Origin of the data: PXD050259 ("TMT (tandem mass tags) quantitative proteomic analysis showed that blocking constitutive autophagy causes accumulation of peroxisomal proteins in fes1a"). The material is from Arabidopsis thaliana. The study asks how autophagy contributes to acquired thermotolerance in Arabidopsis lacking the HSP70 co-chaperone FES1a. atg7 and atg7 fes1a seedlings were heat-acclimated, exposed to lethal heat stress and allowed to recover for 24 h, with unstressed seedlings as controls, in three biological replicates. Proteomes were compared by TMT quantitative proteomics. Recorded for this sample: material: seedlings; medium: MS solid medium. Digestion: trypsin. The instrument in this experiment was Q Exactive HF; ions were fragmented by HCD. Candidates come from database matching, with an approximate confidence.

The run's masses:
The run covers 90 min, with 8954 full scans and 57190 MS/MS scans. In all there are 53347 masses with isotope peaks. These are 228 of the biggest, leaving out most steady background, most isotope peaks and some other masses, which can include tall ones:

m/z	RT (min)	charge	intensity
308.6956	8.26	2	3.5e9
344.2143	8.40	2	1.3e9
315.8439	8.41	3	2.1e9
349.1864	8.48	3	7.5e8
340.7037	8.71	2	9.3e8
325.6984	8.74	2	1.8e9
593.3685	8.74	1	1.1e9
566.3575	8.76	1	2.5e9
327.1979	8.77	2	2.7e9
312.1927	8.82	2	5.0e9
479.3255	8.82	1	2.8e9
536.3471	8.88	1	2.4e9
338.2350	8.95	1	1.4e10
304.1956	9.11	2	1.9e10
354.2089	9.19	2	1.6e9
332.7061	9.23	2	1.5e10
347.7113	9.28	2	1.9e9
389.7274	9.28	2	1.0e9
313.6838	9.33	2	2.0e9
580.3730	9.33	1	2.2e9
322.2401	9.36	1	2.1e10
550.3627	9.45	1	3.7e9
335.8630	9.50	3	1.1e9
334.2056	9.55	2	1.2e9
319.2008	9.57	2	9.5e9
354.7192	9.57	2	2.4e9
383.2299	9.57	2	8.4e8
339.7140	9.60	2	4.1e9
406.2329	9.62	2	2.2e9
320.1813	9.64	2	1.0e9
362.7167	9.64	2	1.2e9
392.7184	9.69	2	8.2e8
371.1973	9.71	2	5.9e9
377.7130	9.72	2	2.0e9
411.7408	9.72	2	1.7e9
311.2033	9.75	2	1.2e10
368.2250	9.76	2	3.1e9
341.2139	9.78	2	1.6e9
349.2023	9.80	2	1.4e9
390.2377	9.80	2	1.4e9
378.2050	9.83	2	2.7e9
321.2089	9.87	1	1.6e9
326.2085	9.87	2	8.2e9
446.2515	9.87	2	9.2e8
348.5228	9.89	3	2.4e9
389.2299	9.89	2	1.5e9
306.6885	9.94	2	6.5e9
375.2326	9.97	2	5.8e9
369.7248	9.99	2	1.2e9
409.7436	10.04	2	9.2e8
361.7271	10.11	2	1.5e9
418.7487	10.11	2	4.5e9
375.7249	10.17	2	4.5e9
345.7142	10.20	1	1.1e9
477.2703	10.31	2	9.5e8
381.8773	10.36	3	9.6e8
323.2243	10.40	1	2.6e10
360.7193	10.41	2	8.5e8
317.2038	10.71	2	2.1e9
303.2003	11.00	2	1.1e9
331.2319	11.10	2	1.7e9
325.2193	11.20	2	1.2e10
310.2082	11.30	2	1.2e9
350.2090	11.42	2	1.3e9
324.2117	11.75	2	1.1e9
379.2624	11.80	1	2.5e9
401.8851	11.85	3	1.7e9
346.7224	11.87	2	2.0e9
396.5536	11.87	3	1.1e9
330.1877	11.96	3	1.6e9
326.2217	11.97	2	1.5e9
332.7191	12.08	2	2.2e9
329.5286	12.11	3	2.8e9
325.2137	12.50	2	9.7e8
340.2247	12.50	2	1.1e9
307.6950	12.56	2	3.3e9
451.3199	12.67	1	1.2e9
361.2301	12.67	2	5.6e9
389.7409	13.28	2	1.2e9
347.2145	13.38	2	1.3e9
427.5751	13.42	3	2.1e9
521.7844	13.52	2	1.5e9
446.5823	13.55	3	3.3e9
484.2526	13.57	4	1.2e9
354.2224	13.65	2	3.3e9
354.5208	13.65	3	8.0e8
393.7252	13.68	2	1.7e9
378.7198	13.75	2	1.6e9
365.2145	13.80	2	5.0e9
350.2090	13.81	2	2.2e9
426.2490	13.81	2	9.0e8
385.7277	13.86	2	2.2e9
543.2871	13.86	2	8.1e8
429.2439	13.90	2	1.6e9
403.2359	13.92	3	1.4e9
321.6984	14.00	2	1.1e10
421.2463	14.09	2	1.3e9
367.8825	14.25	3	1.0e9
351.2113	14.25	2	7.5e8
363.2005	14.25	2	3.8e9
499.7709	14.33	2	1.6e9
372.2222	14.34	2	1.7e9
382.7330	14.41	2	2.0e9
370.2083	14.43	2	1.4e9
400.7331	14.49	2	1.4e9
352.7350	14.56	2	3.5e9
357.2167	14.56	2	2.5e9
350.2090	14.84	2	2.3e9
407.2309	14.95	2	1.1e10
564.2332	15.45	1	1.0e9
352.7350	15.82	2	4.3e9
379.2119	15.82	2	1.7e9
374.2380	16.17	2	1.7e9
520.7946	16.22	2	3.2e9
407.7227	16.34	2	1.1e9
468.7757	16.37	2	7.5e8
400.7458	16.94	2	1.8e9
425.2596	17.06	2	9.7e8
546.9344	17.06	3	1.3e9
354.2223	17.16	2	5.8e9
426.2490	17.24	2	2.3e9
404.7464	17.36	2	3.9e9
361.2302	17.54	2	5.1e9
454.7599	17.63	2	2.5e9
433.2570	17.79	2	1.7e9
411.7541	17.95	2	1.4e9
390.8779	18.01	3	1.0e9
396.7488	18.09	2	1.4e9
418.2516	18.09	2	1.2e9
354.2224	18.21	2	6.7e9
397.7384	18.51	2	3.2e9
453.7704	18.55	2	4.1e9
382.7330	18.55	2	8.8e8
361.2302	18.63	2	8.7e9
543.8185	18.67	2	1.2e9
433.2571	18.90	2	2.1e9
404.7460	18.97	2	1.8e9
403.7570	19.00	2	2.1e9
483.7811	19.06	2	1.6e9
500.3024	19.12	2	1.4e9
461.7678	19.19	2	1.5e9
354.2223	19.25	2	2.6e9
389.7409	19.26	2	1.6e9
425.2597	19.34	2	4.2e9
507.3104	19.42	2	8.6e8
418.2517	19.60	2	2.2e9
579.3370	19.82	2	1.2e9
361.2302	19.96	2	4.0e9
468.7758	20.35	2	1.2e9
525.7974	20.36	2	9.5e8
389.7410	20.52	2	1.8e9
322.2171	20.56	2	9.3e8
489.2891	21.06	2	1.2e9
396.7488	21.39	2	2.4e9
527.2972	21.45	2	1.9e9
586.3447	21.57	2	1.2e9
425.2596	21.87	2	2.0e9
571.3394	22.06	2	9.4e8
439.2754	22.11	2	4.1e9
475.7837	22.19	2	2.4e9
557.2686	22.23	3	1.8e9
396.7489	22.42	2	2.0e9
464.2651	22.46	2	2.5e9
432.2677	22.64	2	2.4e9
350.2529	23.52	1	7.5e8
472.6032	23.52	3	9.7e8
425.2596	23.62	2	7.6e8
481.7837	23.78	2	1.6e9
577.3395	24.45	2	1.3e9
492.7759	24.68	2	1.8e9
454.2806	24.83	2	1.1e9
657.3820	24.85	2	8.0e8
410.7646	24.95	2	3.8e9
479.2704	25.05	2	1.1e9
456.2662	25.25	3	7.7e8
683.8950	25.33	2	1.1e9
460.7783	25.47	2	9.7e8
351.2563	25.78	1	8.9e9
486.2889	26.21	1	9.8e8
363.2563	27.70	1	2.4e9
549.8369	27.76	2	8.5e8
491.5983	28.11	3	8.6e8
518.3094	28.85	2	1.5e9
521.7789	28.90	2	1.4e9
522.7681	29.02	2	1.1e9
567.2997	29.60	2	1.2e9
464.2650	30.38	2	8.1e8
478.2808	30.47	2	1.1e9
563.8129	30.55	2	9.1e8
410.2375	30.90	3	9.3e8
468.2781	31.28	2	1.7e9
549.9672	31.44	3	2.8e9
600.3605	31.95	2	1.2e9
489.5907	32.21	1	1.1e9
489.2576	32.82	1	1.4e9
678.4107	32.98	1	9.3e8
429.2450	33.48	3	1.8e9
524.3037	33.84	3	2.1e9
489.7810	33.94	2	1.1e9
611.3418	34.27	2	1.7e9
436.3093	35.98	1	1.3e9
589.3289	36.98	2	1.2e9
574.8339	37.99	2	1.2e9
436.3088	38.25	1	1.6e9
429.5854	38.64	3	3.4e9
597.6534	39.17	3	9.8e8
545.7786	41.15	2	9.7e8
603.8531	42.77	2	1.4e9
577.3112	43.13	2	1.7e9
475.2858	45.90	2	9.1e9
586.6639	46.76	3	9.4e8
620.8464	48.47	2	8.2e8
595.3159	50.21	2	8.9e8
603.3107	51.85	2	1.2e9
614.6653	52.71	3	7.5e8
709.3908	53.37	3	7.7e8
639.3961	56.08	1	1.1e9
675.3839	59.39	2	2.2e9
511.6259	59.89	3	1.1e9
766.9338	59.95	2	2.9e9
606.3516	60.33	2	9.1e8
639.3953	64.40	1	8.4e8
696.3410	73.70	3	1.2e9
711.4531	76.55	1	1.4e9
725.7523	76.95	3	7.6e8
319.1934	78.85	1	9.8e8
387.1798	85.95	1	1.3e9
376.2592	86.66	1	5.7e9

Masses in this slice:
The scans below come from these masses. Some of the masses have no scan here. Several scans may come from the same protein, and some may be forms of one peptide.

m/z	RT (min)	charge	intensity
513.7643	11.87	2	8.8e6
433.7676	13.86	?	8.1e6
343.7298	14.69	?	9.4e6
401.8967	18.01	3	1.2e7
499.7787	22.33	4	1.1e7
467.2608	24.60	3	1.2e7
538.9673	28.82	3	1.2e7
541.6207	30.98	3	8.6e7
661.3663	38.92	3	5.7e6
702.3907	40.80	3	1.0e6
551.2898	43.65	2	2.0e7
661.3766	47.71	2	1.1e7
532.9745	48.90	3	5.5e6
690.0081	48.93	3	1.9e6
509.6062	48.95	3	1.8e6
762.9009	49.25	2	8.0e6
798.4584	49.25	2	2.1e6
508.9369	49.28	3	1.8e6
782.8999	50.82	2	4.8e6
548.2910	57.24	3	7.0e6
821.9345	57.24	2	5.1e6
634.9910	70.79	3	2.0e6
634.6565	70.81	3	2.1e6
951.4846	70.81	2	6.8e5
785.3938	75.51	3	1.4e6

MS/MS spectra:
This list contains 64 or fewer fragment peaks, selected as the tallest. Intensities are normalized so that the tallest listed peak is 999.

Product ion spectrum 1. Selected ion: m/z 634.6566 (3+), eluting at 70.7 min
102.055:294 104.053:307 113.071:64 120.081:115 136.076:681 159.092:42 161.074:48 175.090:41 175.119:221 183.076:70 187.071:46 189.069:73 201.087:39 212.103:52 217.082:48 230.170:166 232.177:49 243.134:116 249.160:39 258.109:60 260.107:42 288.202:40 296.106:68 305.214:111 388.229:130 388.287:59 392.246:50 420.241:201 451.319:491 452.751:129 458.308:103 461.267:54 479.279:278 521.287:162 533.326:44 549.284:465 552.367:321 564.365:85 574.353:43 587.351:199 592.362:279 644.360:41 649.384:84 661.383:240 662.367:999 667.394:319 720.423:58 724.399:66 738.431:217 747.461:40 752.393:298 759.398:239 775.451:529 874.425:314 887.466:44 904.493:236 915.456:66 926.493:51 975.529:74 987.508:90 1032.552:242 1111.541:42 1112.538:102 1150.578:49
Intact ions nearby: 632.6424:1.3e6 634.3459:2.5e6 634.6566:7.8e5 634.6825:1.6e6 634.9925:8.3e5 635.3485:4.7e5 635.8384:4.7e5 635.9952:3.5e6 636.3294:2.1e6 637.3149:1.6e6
Possible identities:
#1 (+304.21)-SSIC(+57.02)YIDGDEGILR (0.99)
Ions assigned: {"102.055": "Imm-E", "136.076": "Imm-Y", "175.119": "y1", "288.202": "y2", "305.214": "tag ion", "392.246": "b1", "458.308": "y4", "461.267": "b2-H2O", "479.279": "b2", "564.365": "a3", "574.353": "b3-H2O", "587.351": "y5", "592.362": "b3", "724.399": "a4", "752.393": "b4", "759.398": "y7", "874.425": "y8", "887.466": "a5", "915.456": "b5", "987.508": "y9", "1150.578": "y10"}

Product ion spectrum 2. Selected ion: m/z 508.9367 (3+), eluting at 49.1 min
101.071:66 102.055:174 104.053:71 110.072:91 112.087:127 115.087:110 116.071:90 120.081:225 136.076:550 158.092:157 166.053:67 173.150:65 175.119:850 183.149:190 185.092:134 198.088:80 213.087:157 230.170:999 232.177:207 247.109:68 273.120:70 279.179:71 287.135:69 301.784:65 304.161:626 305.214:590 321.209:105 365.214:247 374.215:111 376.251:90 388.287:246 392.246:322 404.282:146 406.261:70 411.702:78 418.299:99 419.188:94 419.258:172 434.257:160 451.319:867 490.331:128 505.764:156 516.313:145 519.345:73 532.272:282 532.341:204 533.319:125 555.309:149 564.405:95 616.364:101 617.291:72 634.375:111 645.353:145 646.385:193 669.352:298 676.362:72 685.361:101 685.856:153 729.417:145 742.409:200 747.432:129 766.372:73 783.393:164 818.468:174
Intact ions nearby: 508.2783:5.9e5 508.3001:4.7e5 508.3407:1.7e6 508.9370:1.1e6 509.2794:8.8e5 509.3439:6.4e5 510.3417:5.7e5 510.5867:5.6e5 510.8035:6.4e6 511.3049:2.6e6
Possible identities:
#1 (+304.21)-SYNNPIIDER (0.99)
Ions assigned: {"102.055": "Imm-E", "112.087": "Imm-R-NH3", "136.076": "Imm-Y", "158.092": "y1-NH3", "175.119": "y1", "287.135": "y2-NH3", "304.161": "y2", "305.214": "tag ion", "392.246": "b1", "419.188": "y3", "532.272": "y4", "555.309": "b2", "645.353": "y5", "669.352": "b3", "742.409": "y6", "766.372": "b4-NH3", "783.393": "b4"}

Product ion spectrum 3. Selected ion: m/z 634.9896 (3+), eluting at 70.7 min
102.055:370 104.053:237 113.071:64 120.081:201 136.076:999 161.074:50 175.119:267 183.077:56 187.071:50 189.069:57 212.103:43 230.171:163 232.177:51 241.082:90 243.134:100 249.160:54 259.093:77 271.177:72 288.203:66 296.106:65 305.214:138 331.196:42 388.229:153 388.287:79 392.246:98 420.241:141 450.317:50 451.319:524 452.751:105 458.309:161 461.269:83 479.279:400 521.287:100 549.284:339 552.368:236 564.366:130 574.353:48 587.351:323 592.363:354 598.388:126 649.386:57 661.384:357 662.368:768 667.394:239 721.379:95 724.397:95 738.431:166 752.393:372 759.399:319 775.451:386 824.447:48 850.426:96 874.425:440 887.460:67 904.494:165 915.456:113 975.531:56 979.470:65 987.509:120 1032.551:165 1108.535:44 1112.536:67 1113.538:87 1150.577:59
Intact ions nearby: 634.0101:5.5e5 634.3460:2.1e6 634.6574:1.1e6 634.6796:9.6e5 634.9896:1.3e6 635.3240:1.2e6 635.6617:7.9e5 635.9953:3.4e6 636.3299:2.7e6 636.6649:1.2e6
Possible identities:
#1 (+304.21)-SSIC(+57.02)YIDGDEGILR selected as M+1 (0.99)
Ions assigned: {"102.055": "Imm-E", "136.076": "Imm-Y", "175.119": "y1", "271.177": "y2-NH3", "288.203": "y2", "305.214": "tag ion", "392.246": "b1", "458.309": "y4", "461.269": "b2-H2O", "479.279": "b2", "564.366": "a3", "574.353": "b3-H2O", "587.351": "y5", "592.363": "b3", "724.397": "a4", "752.393": "b4", "759.399": "y7", "874.425": "y8", "887.460": "a5", "915.456": "b5", "987.509": "y9", "1150.577": "y10"}

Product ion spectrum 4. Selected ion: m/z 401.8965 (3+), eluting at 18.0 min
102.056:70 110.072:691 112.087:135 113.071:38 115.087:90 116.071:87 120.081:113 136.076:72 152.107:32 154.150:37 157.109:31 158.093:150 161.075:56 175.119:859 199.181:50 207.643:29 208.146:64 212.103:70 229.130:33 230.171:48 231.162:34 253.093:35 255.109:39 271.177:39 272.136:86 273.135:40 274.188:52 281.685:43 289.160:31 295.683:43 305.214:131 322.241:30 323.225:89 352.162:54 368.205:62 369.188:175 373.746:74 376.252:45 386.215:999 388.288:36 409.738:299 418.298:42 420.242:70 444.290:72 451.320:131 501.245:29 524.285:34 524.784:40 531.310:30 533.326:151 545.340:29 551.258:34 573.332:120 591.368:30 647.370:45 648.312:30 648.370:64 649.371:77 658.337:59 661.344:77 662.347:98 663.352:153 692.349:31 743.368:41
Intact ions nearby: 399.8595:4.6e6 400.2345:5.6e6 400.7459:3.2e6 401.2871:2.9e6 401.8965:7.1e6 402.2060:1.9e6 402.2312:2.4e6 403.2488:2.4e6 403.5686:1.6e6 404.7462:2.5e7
Possible identities:
#1 (+304.21)-RELDPNR (0.99)
Ions assigned: {"102.056": "Imm-E", "112.087": "Imm-R-NH3", "157.109": "y1-H2O", "158.093": "y1-NH3", "175.119": "y1", "212.103": "internal PN", "231.162": "b1++", "272.136": "y2-NH3", "289.160": "y2", "295.683": "b2++", "305.214": "tag ion", "368.205": "y3-H2O", "369.188": "y3-NH3", "386.215": "y3", "409.738": "b4++", "501.245": "y4", "573.332": "b2-NH3", "743.368": "y6"}

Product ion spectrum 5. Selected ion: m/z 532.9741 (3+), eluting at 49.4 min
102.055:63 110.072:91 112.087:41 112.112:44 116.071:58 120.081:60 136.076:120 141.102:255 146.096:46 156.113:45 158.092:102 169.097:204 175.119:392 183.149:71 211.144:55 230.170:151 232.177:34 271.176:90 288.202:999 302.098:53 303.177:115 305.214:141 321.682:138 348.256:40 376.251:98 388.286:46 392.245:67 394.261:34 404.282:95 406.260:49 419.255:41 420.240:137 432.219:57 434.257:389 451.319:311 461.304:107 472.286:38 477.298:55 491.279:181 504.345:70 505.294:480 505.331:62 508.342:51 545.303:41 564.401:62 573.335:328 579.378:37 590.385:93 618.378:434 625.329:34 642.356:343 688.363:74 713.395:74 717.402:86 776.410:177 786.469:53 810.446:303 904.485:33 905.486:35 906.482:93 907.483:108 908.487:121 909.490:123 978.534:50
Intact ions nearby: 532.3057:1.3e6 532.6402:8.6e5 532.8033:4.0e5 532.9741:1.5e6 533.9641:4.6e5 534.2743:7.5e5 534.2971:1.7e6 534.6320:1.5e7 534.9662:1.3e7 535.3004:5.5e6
Possible identities:
#1 (+304.21)-EAIPAPAPIEQR selected as M+1 (0.99)
Ions assigned: {"102.055": "Imm-E", "112.087": "Imm-R-NH3", "158.092": "y1-NH3", "175.119": "y1", "303.177": "y2", "305.214": "tag ion", "321.682": "y5++", "406.260": "a1", "432.219": "y3", "434.257": "b1", "477.298": "a2", "505.294": "b2", "545.303": "y4", "590.385": "a3", "618.378": "b3", "625.329": "y5-NH3", "642.356": "y5", "713.395": "y6", "786.469": "b5", "810.446": "y7", "978.534": "y9"}

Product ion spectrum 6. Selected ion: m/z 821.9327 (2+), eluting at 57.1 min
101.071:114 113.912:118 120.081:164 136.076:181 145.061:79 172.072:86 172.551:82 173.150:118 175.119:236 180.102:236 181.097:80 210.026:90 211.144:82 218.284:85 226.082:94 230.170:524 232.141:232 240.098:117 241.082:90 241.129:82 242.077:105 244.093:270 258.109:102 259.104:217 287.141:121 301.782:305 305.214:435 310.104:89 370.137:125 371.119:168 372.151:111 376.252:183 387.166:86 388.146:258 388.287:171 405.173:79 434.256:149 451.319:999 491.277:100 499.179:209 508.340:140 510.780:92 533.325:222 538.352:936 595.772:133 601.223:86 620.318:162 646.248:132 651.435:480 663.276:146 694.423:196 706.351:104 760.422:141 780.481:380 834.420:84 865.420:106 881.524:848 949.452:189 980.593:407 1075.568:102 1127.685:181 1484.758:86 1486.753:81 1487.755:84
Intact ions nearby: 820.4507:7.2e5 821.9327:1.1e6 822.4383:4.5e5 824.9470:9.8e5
Possible identities:
#1 (+304.21)-ADEVDDWGK(+304.21) (0.99)
Ions assigned: {"305.214": "tag ion", "376.252": "b1", "451.319": "y1", "491.277": "b2", "508.340": "y2", "620.318": "b3", "694.423": "y3", "834.420": "b5", "949.452": "b6"}

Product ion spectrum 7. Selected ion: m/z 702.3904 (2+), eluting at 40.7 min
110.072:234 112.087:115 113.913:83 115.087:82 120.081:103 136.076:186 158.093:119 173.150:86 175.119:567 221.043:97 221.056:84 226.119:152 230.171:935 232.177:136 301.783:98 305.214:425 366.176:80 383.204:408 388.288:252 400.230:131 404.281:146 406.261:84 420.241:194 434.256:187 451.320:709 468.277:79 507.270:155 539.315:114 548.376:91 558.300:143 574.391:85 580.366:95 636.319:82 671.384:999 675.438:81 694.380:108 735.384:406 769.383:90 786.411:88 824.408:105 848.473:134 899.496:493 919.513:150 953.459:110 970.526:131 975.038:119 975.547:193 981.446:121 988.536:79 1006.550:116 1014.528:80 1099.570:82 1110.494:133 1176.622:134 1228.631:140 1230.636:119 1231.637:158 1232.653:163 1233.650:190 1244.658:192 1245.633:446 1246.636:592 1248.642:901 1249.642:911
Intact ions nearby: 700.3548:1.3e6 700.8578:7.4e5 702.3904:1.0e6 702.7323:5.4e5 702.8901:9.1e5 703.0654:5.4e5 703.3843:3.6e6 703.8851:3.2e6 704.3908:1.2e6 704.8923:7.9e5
Possible identities: none found
Part of the spectrum fits: (+304.21)-SDIDIASPQR (2+, m/z 703.38): y1 175.119, y3 400.230, b2 507.270, y5 558.300, y6 671.384, b4 735.384, y7 786.411, b5 848.473, y8 899.496, y9 1014.528

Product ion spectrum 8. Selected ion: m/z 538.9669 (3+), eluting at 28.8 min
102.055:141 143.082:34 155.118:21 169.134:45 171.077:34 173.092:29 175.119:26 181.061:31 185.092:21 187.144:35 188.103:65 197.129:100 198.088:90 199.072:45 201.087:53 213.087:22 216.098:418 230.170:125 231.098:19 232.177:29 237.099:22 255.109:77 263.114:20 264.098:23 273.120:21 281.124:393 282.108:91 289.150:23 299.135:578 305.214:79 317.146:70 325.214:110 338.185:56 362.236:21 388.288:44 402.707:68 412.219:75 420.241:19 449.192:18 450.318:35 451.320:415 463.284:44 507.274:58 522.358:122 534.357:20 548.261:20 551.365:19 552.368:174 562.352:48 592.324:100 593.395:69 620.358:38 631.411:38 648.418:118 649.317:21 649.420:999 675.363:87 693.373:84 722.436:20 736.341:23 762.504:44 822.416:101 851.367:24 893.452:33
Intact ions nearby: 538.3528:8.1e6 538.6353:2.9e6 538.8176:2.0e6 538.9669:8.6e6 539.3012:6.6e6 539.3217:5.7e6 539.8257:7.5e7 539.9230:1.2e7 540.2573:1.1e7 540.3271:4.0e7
Possible identities:
#1 (+304.21)-GTETEAEAAK(+304.21) (0.99)
Ions assigned: {"102.055": "Imm-E", "305.214": "tag ion", "362.236": "b1", "451.320": "y1", "463.284": "b2", "522.358": "y2", "592.324": "b3", "593.395": "y3", "675.363": "b4-H2O", "693.373": "b4", "722.436": "y4", "822.416": "b5", "893.452": "b6"}
Probably co-isolated: (+304.21)-DSIM(+15.99)DSTVNC(+57.02)R (3+, m/z 539.92): y1 175.119, y3 449.192, b2 507.274, y4 548.261, b3 620.358, y6 736.341, y7 851.367

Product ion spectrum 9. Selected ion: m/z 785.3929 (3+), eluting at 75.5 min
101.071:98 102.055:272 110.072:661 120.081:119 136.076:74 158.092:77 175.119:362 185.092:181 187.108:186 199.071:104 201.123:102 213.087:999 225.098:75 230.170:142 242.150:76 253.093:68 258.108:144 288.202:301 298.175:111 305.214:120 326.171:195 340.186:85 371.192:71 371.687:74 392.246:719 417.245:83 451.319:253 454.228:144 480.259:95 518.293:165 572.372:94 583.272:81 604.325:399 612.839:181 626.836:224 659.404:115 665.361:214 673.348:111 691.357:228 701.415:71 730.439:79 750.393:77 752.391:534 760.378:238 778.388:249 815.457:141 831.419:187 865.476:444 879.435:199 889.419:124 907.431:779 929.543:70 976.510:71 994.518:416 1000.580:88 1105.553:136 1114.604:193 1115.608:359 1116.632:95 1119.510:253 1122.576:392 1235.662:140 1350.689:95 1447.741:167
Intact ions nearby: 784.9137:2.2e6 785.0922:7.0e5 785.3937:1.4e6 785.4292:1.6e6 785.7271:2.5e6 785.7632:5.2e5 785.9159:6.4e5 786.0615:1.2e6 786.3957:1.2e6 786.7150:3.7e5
Possible identities:
#1 (+304.21)-SPDSSEPDIQELSFTELR (0.99)
Ions assigned: {"101.071": "Imm-Q", "102.055": "Imm-E", "120.081": "Imm-F", "158.092": "y1-NH3", "175.119": "y1", "185.092": "internal PD-CO", "201.123": "internal LS", "213.087": "internal PD", "242.150": "internal IQ", "258.108": "internal QE", "288.202": "y2", "305.214": "tag ion", "326.171": "internal PDI", "371.192": "internal IQE", "392.246": "b1", "417.245": "y3", "454.228": "internal PDIQ", "518.293": "y4", "583.272": "internal PDIQE", "604.325": "b3", "665.361": "y5", "673.348": "b4-H2O", "691.357": "b4", "750.393": "a5", "752.391": "y6", "760.378": "b5-H2O", "778.388": "b5", "865.476": "y7", "879.435": "a6", "889.419": "b6-H2O", "907.431": "b6", "976.510": "y8-H2O", "994.518": "y8", "1105.553": "y9-NH3", "1119.510": "b8", "1122.576": "y9", "1235.662": "y10", "1350.689": "y11", "1447.741": "y12"}

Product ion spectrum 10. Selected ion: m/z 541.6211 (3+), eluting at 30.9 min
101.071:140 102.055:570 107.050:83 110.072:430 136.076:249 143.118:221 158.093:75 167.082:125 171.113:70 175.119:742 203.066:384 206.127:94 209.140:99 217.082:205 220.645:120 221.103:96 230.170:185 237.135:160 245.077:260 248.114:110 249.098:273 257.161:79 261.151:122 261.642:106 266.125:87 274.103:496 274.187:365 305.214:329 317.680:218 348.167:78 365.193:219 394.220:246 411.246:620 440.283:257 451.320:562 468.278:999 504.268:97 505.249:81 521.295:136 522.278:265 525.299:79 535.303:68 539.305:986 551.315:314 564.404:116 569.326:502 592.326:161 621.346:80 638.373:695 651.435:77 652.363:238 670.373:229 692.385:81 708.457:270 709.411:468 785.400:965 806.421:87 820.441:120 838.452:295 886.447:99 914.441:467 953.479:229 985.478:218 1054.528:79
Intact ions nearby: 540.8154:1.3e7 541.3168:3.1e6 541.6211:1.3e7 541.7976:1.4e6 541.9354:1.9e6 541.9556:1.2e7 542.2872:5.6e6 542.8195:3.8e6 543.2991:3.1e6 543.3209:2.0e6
Possible identities:
#1 (+304.21)-YTTDEAVQHVR (0.99)
Ions assigned: {"101.071": "Imm-Q", "102.055": "Imm-E", "110.072": "Imm-H", "136.076": "Imm-Y", "143.118": "internal AV-CO", "158.093": "y1-NH3", "171.113": "internal AV", "175.119": "y1", "206.127": "y3++", "209.140": "internal HV-CO", "217.082": "internal TD", "237.135": "internal HV", "245.077": "internal DE", "257.161": "y2-NH3", "261.642": "y4-NH3++", "266.125": "internal QH", "274.187": "y2", "305.214": "tag ion", "365.193": "internal VQH", "394.220": "y3-NH3", "411.246": "y3", "440.283": "a1", "468.278": "b1", "521.295": "y4-H2O", "522.278": "y4-NH3", "539.305": "y4", "551.315": "b2-H2O", "569.326": "b2", "621.346": "y5-NH3", "638.373": "y5", "652.363": "b3-H2O", "670.373": "b3", "692.385": "y6-NH3", "709.411": "y6", "785.400": "b4", "820.441": "y7-H2O", "838.452": "y7", "886.447": "a5", "914.441": "b5", "953.479": "y8", "985.478": "b6", "1054.528": "y9"}

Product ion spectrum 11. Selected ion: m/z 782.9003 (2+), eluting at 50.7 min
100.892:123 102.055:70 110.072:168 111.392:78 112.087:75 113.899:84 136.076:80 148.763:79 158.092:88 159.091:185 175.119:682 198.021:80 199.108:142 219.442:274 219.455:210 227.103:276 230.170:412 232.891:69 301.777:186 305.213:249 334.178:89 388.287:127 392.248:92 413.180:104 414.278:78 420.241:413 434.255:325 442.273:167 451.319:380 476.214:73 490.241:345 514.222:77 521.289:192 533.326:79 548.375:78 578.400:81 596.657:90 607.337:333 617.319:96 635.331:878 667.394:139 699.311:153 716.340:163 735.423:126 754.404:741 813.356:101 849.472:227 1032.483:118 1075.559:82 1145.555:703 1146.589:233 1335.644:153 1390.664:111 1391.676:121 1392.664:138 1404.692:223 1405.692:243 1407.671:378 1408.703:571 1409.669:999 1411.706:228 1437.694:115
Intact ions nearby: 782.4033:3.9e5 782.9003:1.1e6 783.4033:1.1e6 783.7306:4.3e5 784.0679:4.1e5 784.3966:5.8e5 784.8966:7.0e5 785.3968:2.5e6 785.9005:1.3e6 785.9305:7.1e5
Possible identities:
#1 (+304.21)-DITTNPEWER (0.99)
Ions assigned: {"102.055": "Imm-E", "112.087": "Imm-R-NH3", "158.092": "y1-NH3", "159.091": "Imm-W", "175.119": "y1", "305.213": "tag ion", "392.248": "a1", "413.180": "internal PEW", "420.241": "b1", "490.241": "y3", "533.326": "b2", "699.311": "y5-NH3", "716.340": "y5", "735.423": "b4", "813.356": "y6-NH3", "849.472": "b5", "1032.483": "y8", "1075.559": "b7", "1145.555": "y9", "1390.664": "b9", "1391.676": "b9 isotope"}

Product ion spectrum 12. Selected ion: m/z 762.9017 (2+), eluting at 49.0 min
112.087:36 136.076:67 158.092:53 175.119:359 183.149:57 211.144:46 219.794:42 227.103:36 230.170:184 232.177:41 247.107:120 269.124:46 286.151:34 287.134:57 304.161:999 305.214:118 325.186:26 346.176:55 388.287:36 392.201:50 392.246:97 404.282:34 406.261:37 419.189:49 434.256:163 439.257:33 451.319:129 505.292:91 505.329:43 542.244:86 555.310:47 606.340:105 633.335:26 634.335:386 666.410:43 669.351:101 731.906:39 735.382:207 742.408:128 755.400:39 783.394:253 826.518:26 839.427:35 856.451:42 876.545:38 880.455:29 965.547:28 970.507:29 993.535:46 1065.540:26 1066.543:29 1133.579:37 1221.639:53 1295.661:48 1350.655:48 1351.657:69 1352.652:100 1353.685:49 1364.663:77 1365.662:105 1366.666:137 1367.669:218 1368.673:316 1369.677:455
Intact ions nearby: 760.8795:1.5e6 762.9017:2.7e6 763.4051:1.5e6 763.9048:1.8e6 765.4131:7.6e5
Same neutral mass as scan 2, in a different charge state and at about the same time. Recurring here: scan 2's b1, b2, b3, b4, y1, y2, y3 and y6.
Possible identities:
#1 (+304.21)-SYNNPIIDER (0.99)
Ions assigned: {"112.087": "Imm-R-NH3", "136.076": "Imm-Y", "158.092": "y1-NH3", "175.119": "y1", "286.151": "y2-H2O", "287.134": "y2-NH3", "304.161": "y2", "305.214": "tag ion", "325.186": "internal NPI", "392.246": "b1", "419.189": "y3", "439.257": "internal PIID", "555.310": "b2", "669.351": "b3", "742.408": "y6", "755.400": "a4", "783.394": "b4", "839.427": "y7-NH3", "856.451": "y7", "880.455": "b5", "993.535": "b6", "1221.639": "b8"}

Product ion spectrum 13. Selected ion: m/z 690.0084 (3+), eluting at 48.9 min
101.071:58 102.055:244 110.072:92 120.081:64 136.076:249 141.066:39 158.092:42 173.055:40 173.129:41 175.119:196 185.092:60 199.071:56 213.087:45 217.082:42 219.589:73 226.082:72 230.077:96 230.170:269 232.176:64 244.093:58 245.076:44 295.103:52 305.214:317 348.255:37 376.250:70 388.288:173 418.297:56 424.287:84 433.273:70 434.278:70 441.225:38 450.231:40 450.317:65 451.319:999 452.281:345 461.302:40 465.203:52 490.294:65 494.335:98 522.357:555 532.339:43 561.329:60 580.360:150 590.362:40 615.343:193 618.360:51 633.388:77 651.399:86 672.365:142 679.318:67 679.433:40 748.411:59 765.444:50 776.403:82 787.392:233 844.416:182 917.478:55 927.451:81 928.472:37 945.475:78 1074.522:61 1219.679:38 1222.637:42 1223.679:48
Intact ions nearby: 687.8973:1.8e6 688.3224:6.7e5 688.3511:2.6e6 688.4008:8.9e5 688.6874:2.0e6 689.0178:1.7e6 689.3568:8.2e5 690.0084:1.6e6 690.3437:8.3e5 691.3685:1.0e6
Possible identities:
#1 (+304.21)-FYGDGTENDNEAK(+304.21) (0.99)
Ions assigned: {"102.055": "Imm-E", "120.081": "Imm-F", "136.076": "Imm-Y", "173.055": "internal GD", "226.082": "internal EN-H2O", "230.077": "internal ND", "244.093": "internal EN", "305.214": "tag ion", "424.287": "a1", "451.319": "y1", "452.281": "b1", "522.357": "y2", "615.343": "b2", "633.388": "y3-H2O", "651.399": "y3", "672.365": "b3", "748.411": "y4-NH3", "765.444": "y4", "787.392": "b4", "844.416": "b5", "927.451": "b6-H2O", "945.475": "b6", "1074.522": "b7"}

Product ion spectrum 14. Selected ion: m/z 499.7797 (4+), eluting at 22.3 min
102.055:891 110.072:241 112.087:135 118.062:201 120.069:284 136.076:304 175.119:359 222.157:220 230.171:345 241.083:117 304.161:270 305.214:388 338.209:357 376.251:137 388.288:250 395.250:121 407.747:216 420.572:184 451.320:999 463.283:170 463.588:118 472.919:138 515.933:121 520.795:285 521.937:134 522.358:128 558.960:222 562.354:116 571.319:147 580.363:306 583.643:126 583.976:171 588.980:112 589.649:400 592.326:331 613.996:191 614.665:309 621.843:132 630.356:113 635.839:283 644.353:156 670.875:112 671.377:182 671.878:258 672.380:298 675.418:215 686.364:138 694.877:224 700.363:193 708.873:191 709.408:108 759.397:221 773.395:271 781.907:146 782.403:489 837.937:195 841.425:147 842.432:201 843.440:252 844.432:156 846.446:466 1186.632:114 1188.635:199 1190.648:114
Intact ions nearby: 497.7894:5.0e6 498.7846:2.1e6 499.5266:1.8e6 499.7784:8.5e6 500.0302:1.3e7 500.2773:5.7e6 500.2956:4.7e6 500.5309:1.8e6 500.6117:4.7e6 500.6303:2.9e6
Possible identities:
#1 (+304.21)-RVDRPETEEEK(+304.21) (0.90)
Ions assigned: {"102.055": "Imm-E", "112.087": "Imm-R-NH3", "305.214": "tag ion", "338.209": "b3++", "407.747": "b4-NH3++", "451.320": "y1", "472.919": "b9+++", "515.933": "b10+++", "520.795": "b6-NH3++", "562.354": "y2-H2O", "571.319": "b7-NH3++", "580.363": "y2", "635.839": "b8-NH3++", "644.353": "b8++", "675.418": "b3", "700.363": "b9-NH3++", "708.873": "b9++", "709.408": "y3", "759.397": "y10-H2O++", "773.395": "b10++"}

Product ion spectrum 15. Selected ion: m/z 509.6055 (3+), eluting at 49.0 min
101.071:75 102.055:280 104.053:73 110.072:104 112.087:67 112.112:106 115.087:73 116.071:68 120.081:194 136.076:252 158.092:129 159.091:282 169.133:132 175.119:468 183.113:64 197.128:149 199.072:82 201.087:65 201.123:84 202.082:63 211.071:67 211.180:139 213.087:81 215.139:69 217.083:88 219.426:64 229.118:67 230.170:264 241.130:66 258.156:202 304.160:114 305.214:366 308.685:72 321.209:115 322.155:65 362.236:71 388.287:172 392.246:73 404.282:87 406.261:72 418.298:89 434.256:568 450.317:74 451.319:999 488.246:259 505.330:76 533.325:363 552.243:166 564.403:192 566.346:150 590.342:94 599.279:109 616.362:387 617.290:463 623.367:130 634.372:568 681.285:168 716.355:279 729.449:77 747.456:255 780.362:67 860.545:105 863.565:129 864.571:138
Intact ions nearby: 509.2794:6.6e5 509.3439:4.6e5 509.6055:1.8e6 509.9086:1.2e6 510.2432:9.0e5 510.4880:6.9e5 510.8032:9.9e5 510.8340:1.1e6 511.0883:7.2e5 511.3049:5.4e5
Possible identities:
#1 (+304.21)-EVTLVETEM(+15.99)R (0.99)
Ions assigned: {"102.055": "Imm-E", "104.053": "Imm-M", "112.087": "Imm-R-NH3", "158.092": "y1-NH3", "175.119": "y1", "258.156": "y2-CH4SO", "305.214": "tag ion", "322.155": "y2", "406.261": "a1", "434.256": "b1", "488.246": "y4-CH4SO", "505.330": "a2", "533.325": "b2", "552.243": "y4", "616.362": "b3-H2O", "617.290": "y5-CH4SO", "634.372": "b3", "681.285": "y5", "716.355": "y6-CH4SO", "729.449": "b4-H2O", "747.456": "b4"}

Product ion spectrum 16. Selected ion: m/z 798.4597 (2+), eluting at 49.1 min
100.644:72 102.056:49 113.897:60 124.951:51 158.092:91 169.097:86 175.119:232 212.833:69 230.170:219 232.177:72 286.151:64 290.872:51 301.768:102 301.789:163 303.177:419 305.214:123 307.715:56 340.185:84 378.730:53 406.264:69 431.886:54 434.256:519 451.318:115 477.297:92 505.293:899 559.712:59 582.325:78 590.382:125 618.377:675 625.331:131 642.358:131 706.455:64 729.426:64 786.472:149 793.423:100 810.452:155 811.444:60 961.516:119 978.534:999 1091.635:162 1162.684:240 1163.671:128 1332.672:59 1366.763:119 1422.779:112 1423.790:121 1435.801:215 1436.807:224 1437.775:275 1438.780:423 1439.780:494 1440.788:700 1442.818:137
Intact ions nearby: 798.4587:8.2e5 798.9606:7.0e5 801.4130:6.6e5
Possible identities:
#1 (+304.21)-EAIPAPAPIEQR (0.90)
Ions assigned: {"102.056": "Imm-E", "158.092": "y1-NH3", "169.097": "internal PA", "175.119": "y1", "286.151": "y2-NH3", "303.177": "y2", "305.214": "tag ion", "340.185": "internal PIE", "406.264": "a1", "434.256": "b1", "477.297": "a2", "505.293": "b2", "590.382": "a3", "618.377": "b3", "625.331": "y5-NH3", "642.358": "y5", "786.472": "b5", "793.423": "y7-NH3", "810.452": "y7", "961.516": "y9-NH3", "978.534": "y9"}

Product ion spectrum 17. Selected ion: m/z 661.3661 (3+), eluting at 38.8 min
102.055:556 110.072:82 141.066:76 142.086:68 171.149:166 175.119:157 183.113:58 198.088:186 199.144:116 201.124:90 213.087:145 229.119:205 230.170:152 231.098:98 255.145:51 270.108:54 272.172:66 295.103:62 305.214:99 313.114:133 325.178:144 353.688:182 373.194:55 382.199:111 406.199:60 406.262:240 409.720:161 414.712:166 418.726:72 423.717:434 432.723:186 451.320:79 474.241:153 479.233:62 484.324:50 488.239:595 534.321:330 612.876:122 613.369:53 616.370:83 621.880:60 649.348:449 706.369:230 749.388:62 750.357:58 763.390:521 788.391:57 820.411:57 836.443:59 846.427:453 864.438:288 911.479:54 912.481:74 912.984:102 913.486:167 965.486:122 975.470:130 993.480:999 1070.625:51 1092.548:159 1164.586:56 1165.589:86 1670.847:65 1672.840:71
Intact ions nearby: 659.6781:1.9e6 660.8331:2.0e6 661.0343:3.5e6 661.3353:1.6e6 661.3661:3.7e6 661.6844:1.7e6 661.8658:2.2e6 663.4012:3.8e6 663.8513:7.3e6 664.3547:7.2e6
Possible identities:
#1 (+304.21)-ENSDGK(+304.21)EEVLPR selected as M+1 (0.75)
Ions assigned: {"102.055": "Imm-E", "175.119": "y1", "255.145": "y2-NH3", "272.172": "y2", "305.214": "tag ion", "406.262": "a1", "484.324": "y4", "613.369": "y5", "616.370": "y8++", "749.388": "b8++", "750.357": "b4"}

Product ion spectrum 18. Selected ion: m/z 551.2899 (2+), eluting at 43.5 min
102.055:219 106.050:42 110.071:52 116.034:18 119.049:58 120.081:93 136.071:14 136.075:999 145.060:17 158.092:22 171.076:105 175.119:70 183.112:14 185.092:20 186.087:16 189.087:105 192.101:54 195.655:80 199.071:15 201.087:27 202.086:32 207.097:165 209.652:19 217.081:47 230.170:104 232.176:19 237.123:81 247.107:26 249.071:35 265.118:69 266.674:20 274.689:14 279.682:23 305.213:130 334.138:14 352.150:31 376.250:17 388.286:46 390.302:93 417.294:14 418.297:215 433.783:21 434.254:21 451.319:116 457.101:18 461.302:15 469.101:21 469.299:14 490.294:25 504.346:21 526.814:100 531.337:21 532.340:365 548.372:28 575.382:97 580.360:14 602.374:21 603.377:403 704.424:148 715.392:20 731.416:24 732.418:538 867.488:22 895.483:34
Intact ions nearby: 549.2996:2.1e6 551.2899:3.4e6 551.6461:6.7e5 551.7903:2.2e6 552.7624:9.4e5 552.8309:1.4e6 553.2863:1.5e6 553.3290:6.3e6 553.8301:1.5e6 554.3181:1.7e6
Possible identities:
#1 (+304.21)-INAEYTS (0.85)
Ions assigned: {"102.055": "Imm-E", "106.050": "y1", "136.075": "Imm-Y", "158.092": "internal NA-CO", "186.087": "internal NA", "189.087": "y2-H2O", "201.087": "internal AE", "207.097": "y2", "237.123": "internal YT-CO", "247.107": "internal YT-H2O", "265.118": "internal YT", "305.213": "tag ion", "352.150": "y3-H2O", "390.302": "a1", "418.297": "b1", "504.346": "a2", "532.340": "b2", "575.382": "a3", "603.377": "b3", "704.424": "a4", "715.392": "b4-NH3", "732.418": "b4", "867.488": "a5", "895.483": "b5"}

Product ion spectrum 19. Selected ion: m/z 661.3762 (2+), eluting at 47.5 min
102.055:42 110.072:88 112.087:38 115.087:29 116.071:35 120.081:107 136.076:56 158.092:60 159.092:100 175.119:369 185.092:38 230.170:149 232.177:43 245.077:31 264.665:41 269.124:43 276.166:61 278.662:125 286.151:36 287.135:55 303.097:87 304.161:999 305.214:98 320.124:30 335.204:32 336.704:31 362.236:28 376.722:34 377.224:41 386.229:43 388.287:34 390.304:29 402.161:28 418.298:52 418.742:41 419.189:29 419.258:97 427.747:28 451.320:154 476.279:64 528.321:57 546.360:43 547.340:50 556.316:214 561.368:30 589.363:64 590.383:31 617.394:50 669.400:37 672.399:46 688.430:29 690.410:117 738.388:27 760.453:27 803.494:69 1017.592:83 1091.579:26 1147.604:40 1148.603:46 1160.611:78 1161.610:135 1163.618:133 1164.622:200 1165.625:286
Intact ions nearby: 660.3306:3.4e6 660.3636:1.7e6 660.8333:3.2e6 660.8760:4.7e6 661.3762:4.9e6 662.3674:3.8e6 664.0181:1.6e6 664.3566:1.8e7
Possible identities:
#1 (+304.21)-GNLTIVDER selected as M+1 (0.99)
Ions assigned: {"102.055": "Imm-E", "112.087": "Imm-R-NH3", "158.092": "y1-NH3", "175.119": "y1", "286.151": "y2-H2O", "287.135": "y2-NH3", "304.161": "y2", "305.214": "tag ion", "362.236": "b1", "402.161": "y3-NH3", "419.189": "y3", "476.279": "b2", "561.368": "a3", "589.363": "b3", "672.399": "b4-H2O", "690.410": "b4", "803.494": "b5", "1017.592": "b7"}

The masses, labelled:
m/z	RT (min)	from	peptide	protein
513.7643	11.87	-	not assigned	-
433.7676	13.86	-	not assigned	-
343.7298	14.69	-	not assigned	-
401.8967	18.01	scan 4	(+304.21)-RELDPNR	GLDH
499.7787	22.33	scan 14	(+304.21)-RVDRPETEEEK(+304.21)	EIF4B1
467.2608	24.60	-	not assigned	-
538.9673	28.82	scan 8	(+304.21)-GTETEAEAAK(+304.21)	At2g37500
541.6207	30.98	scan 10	(+304.21)-YTTDEAVQHVR	GLDH
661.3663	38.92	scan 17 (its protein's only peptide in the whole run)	(+304.21)-ENSDGK(+304.21)EEVLPR selected as M+1 (uncertain)	Glutaredoxin-like protein (A0A7G2F1Y6), if the peptide is right (rests on one peptide)
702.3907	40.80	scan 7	not assigned	-
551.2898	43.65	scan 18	(+304.21)-INAEYTS	At2g37500
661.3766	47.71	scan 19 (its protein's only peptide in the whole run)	(+304.21)-GNLTIVDER selected as M+1	CSY2 (rests on one peptide)
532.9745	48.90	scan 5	(+304.21)-EAIPAPAPIEQR selected as M+1	GLDH
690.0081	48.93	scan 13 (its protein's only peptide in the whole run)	(+304.21)-FYGDGTENDNEAK(+304.21)	CYP81D11 (rests on one peptide)
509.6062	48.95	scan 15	(+304.21)-EVTLVETEM(+15.99)R	CYP79F1 (or a close relative)
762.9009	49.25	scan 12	(+304.21)-SYNNPIIDER	CYP79F1 (or a close relative)
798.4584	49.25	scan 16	(+304.21)-EAIPAPAPIEQR	GLDH
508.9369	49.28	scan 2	(+304.21)-SYNNPIIDER	CYP79F1 (or a close relative)
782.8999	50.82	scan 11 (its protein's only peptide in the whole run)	(+304.21)-DITTNPEWER	Glutaredoxin-like protein (A0A7G2F1Y6) (rests on one peptide)
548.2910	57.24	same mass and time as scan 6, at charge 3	(+304.21)-ADEVDDWGK(+304.21)	EIF4B1
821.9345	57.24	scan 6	(+304.21)-ADEVDDWGK(+304.21)	EIF4B1
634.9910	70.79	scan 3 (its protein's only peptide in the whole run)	(+304.21)-SSIC(+57.02)YIDGDEGILR selected as M+1	CSY2 (rests on one peptide)
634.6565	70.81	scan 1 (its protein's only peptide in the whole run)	(+304.21)-SSIC(+57.02)YIDGDEGILR	CSY2 (rests on one peptide)
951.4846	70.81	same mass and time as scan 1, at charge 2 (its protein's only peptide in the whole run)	(+304.21)-SSIC(+57.02)YIDGDEGILR	CSY2 (rests on one peptide)
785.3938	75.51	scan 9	(+304.21)-SPDSSEPDIQELSFTELR	GLDH

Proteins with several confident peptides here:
- Scans 1, 3 and 19: 2 peptides of Citrate synthase 2, peroxisomal (CSY2, Q9LXS6). These scans cover residues 52-60 and 107-120 of its 514 residues.
- Scans 2, 12 and 15: 2 peptides of Dihomomethionine N-hydroxylase (CYP79F1, Q949U1). These scans cover residues 273-282 and 453-462 of its 538 residues. Each could also come from a close relative.
- Scans 4, 5, 9, 10 and 16: 4 peptides of L-galactono-1,4-lactone dehydrogenase, mitochondrial (GLDH, Q9SU56). These scans cover residues 350-360, 379-396, 477-488 and 587-593 of its 610 residues.
- Scans 6 and 14: 2 peptides of Eukaryotic translation initiation factor 4B1 (EIF4B1, Q9LIN5). These scans cover residues 168-176 and 380-390 of its 532 residues.
- Scans 8 and 18: 2 peptides of Arginine biosynthesis bifunctional protein ArgJ, chloroplastic (At2g37500, Q9ZUR7). These scans cover residues 348-357 and 462-468 of its 468 residues.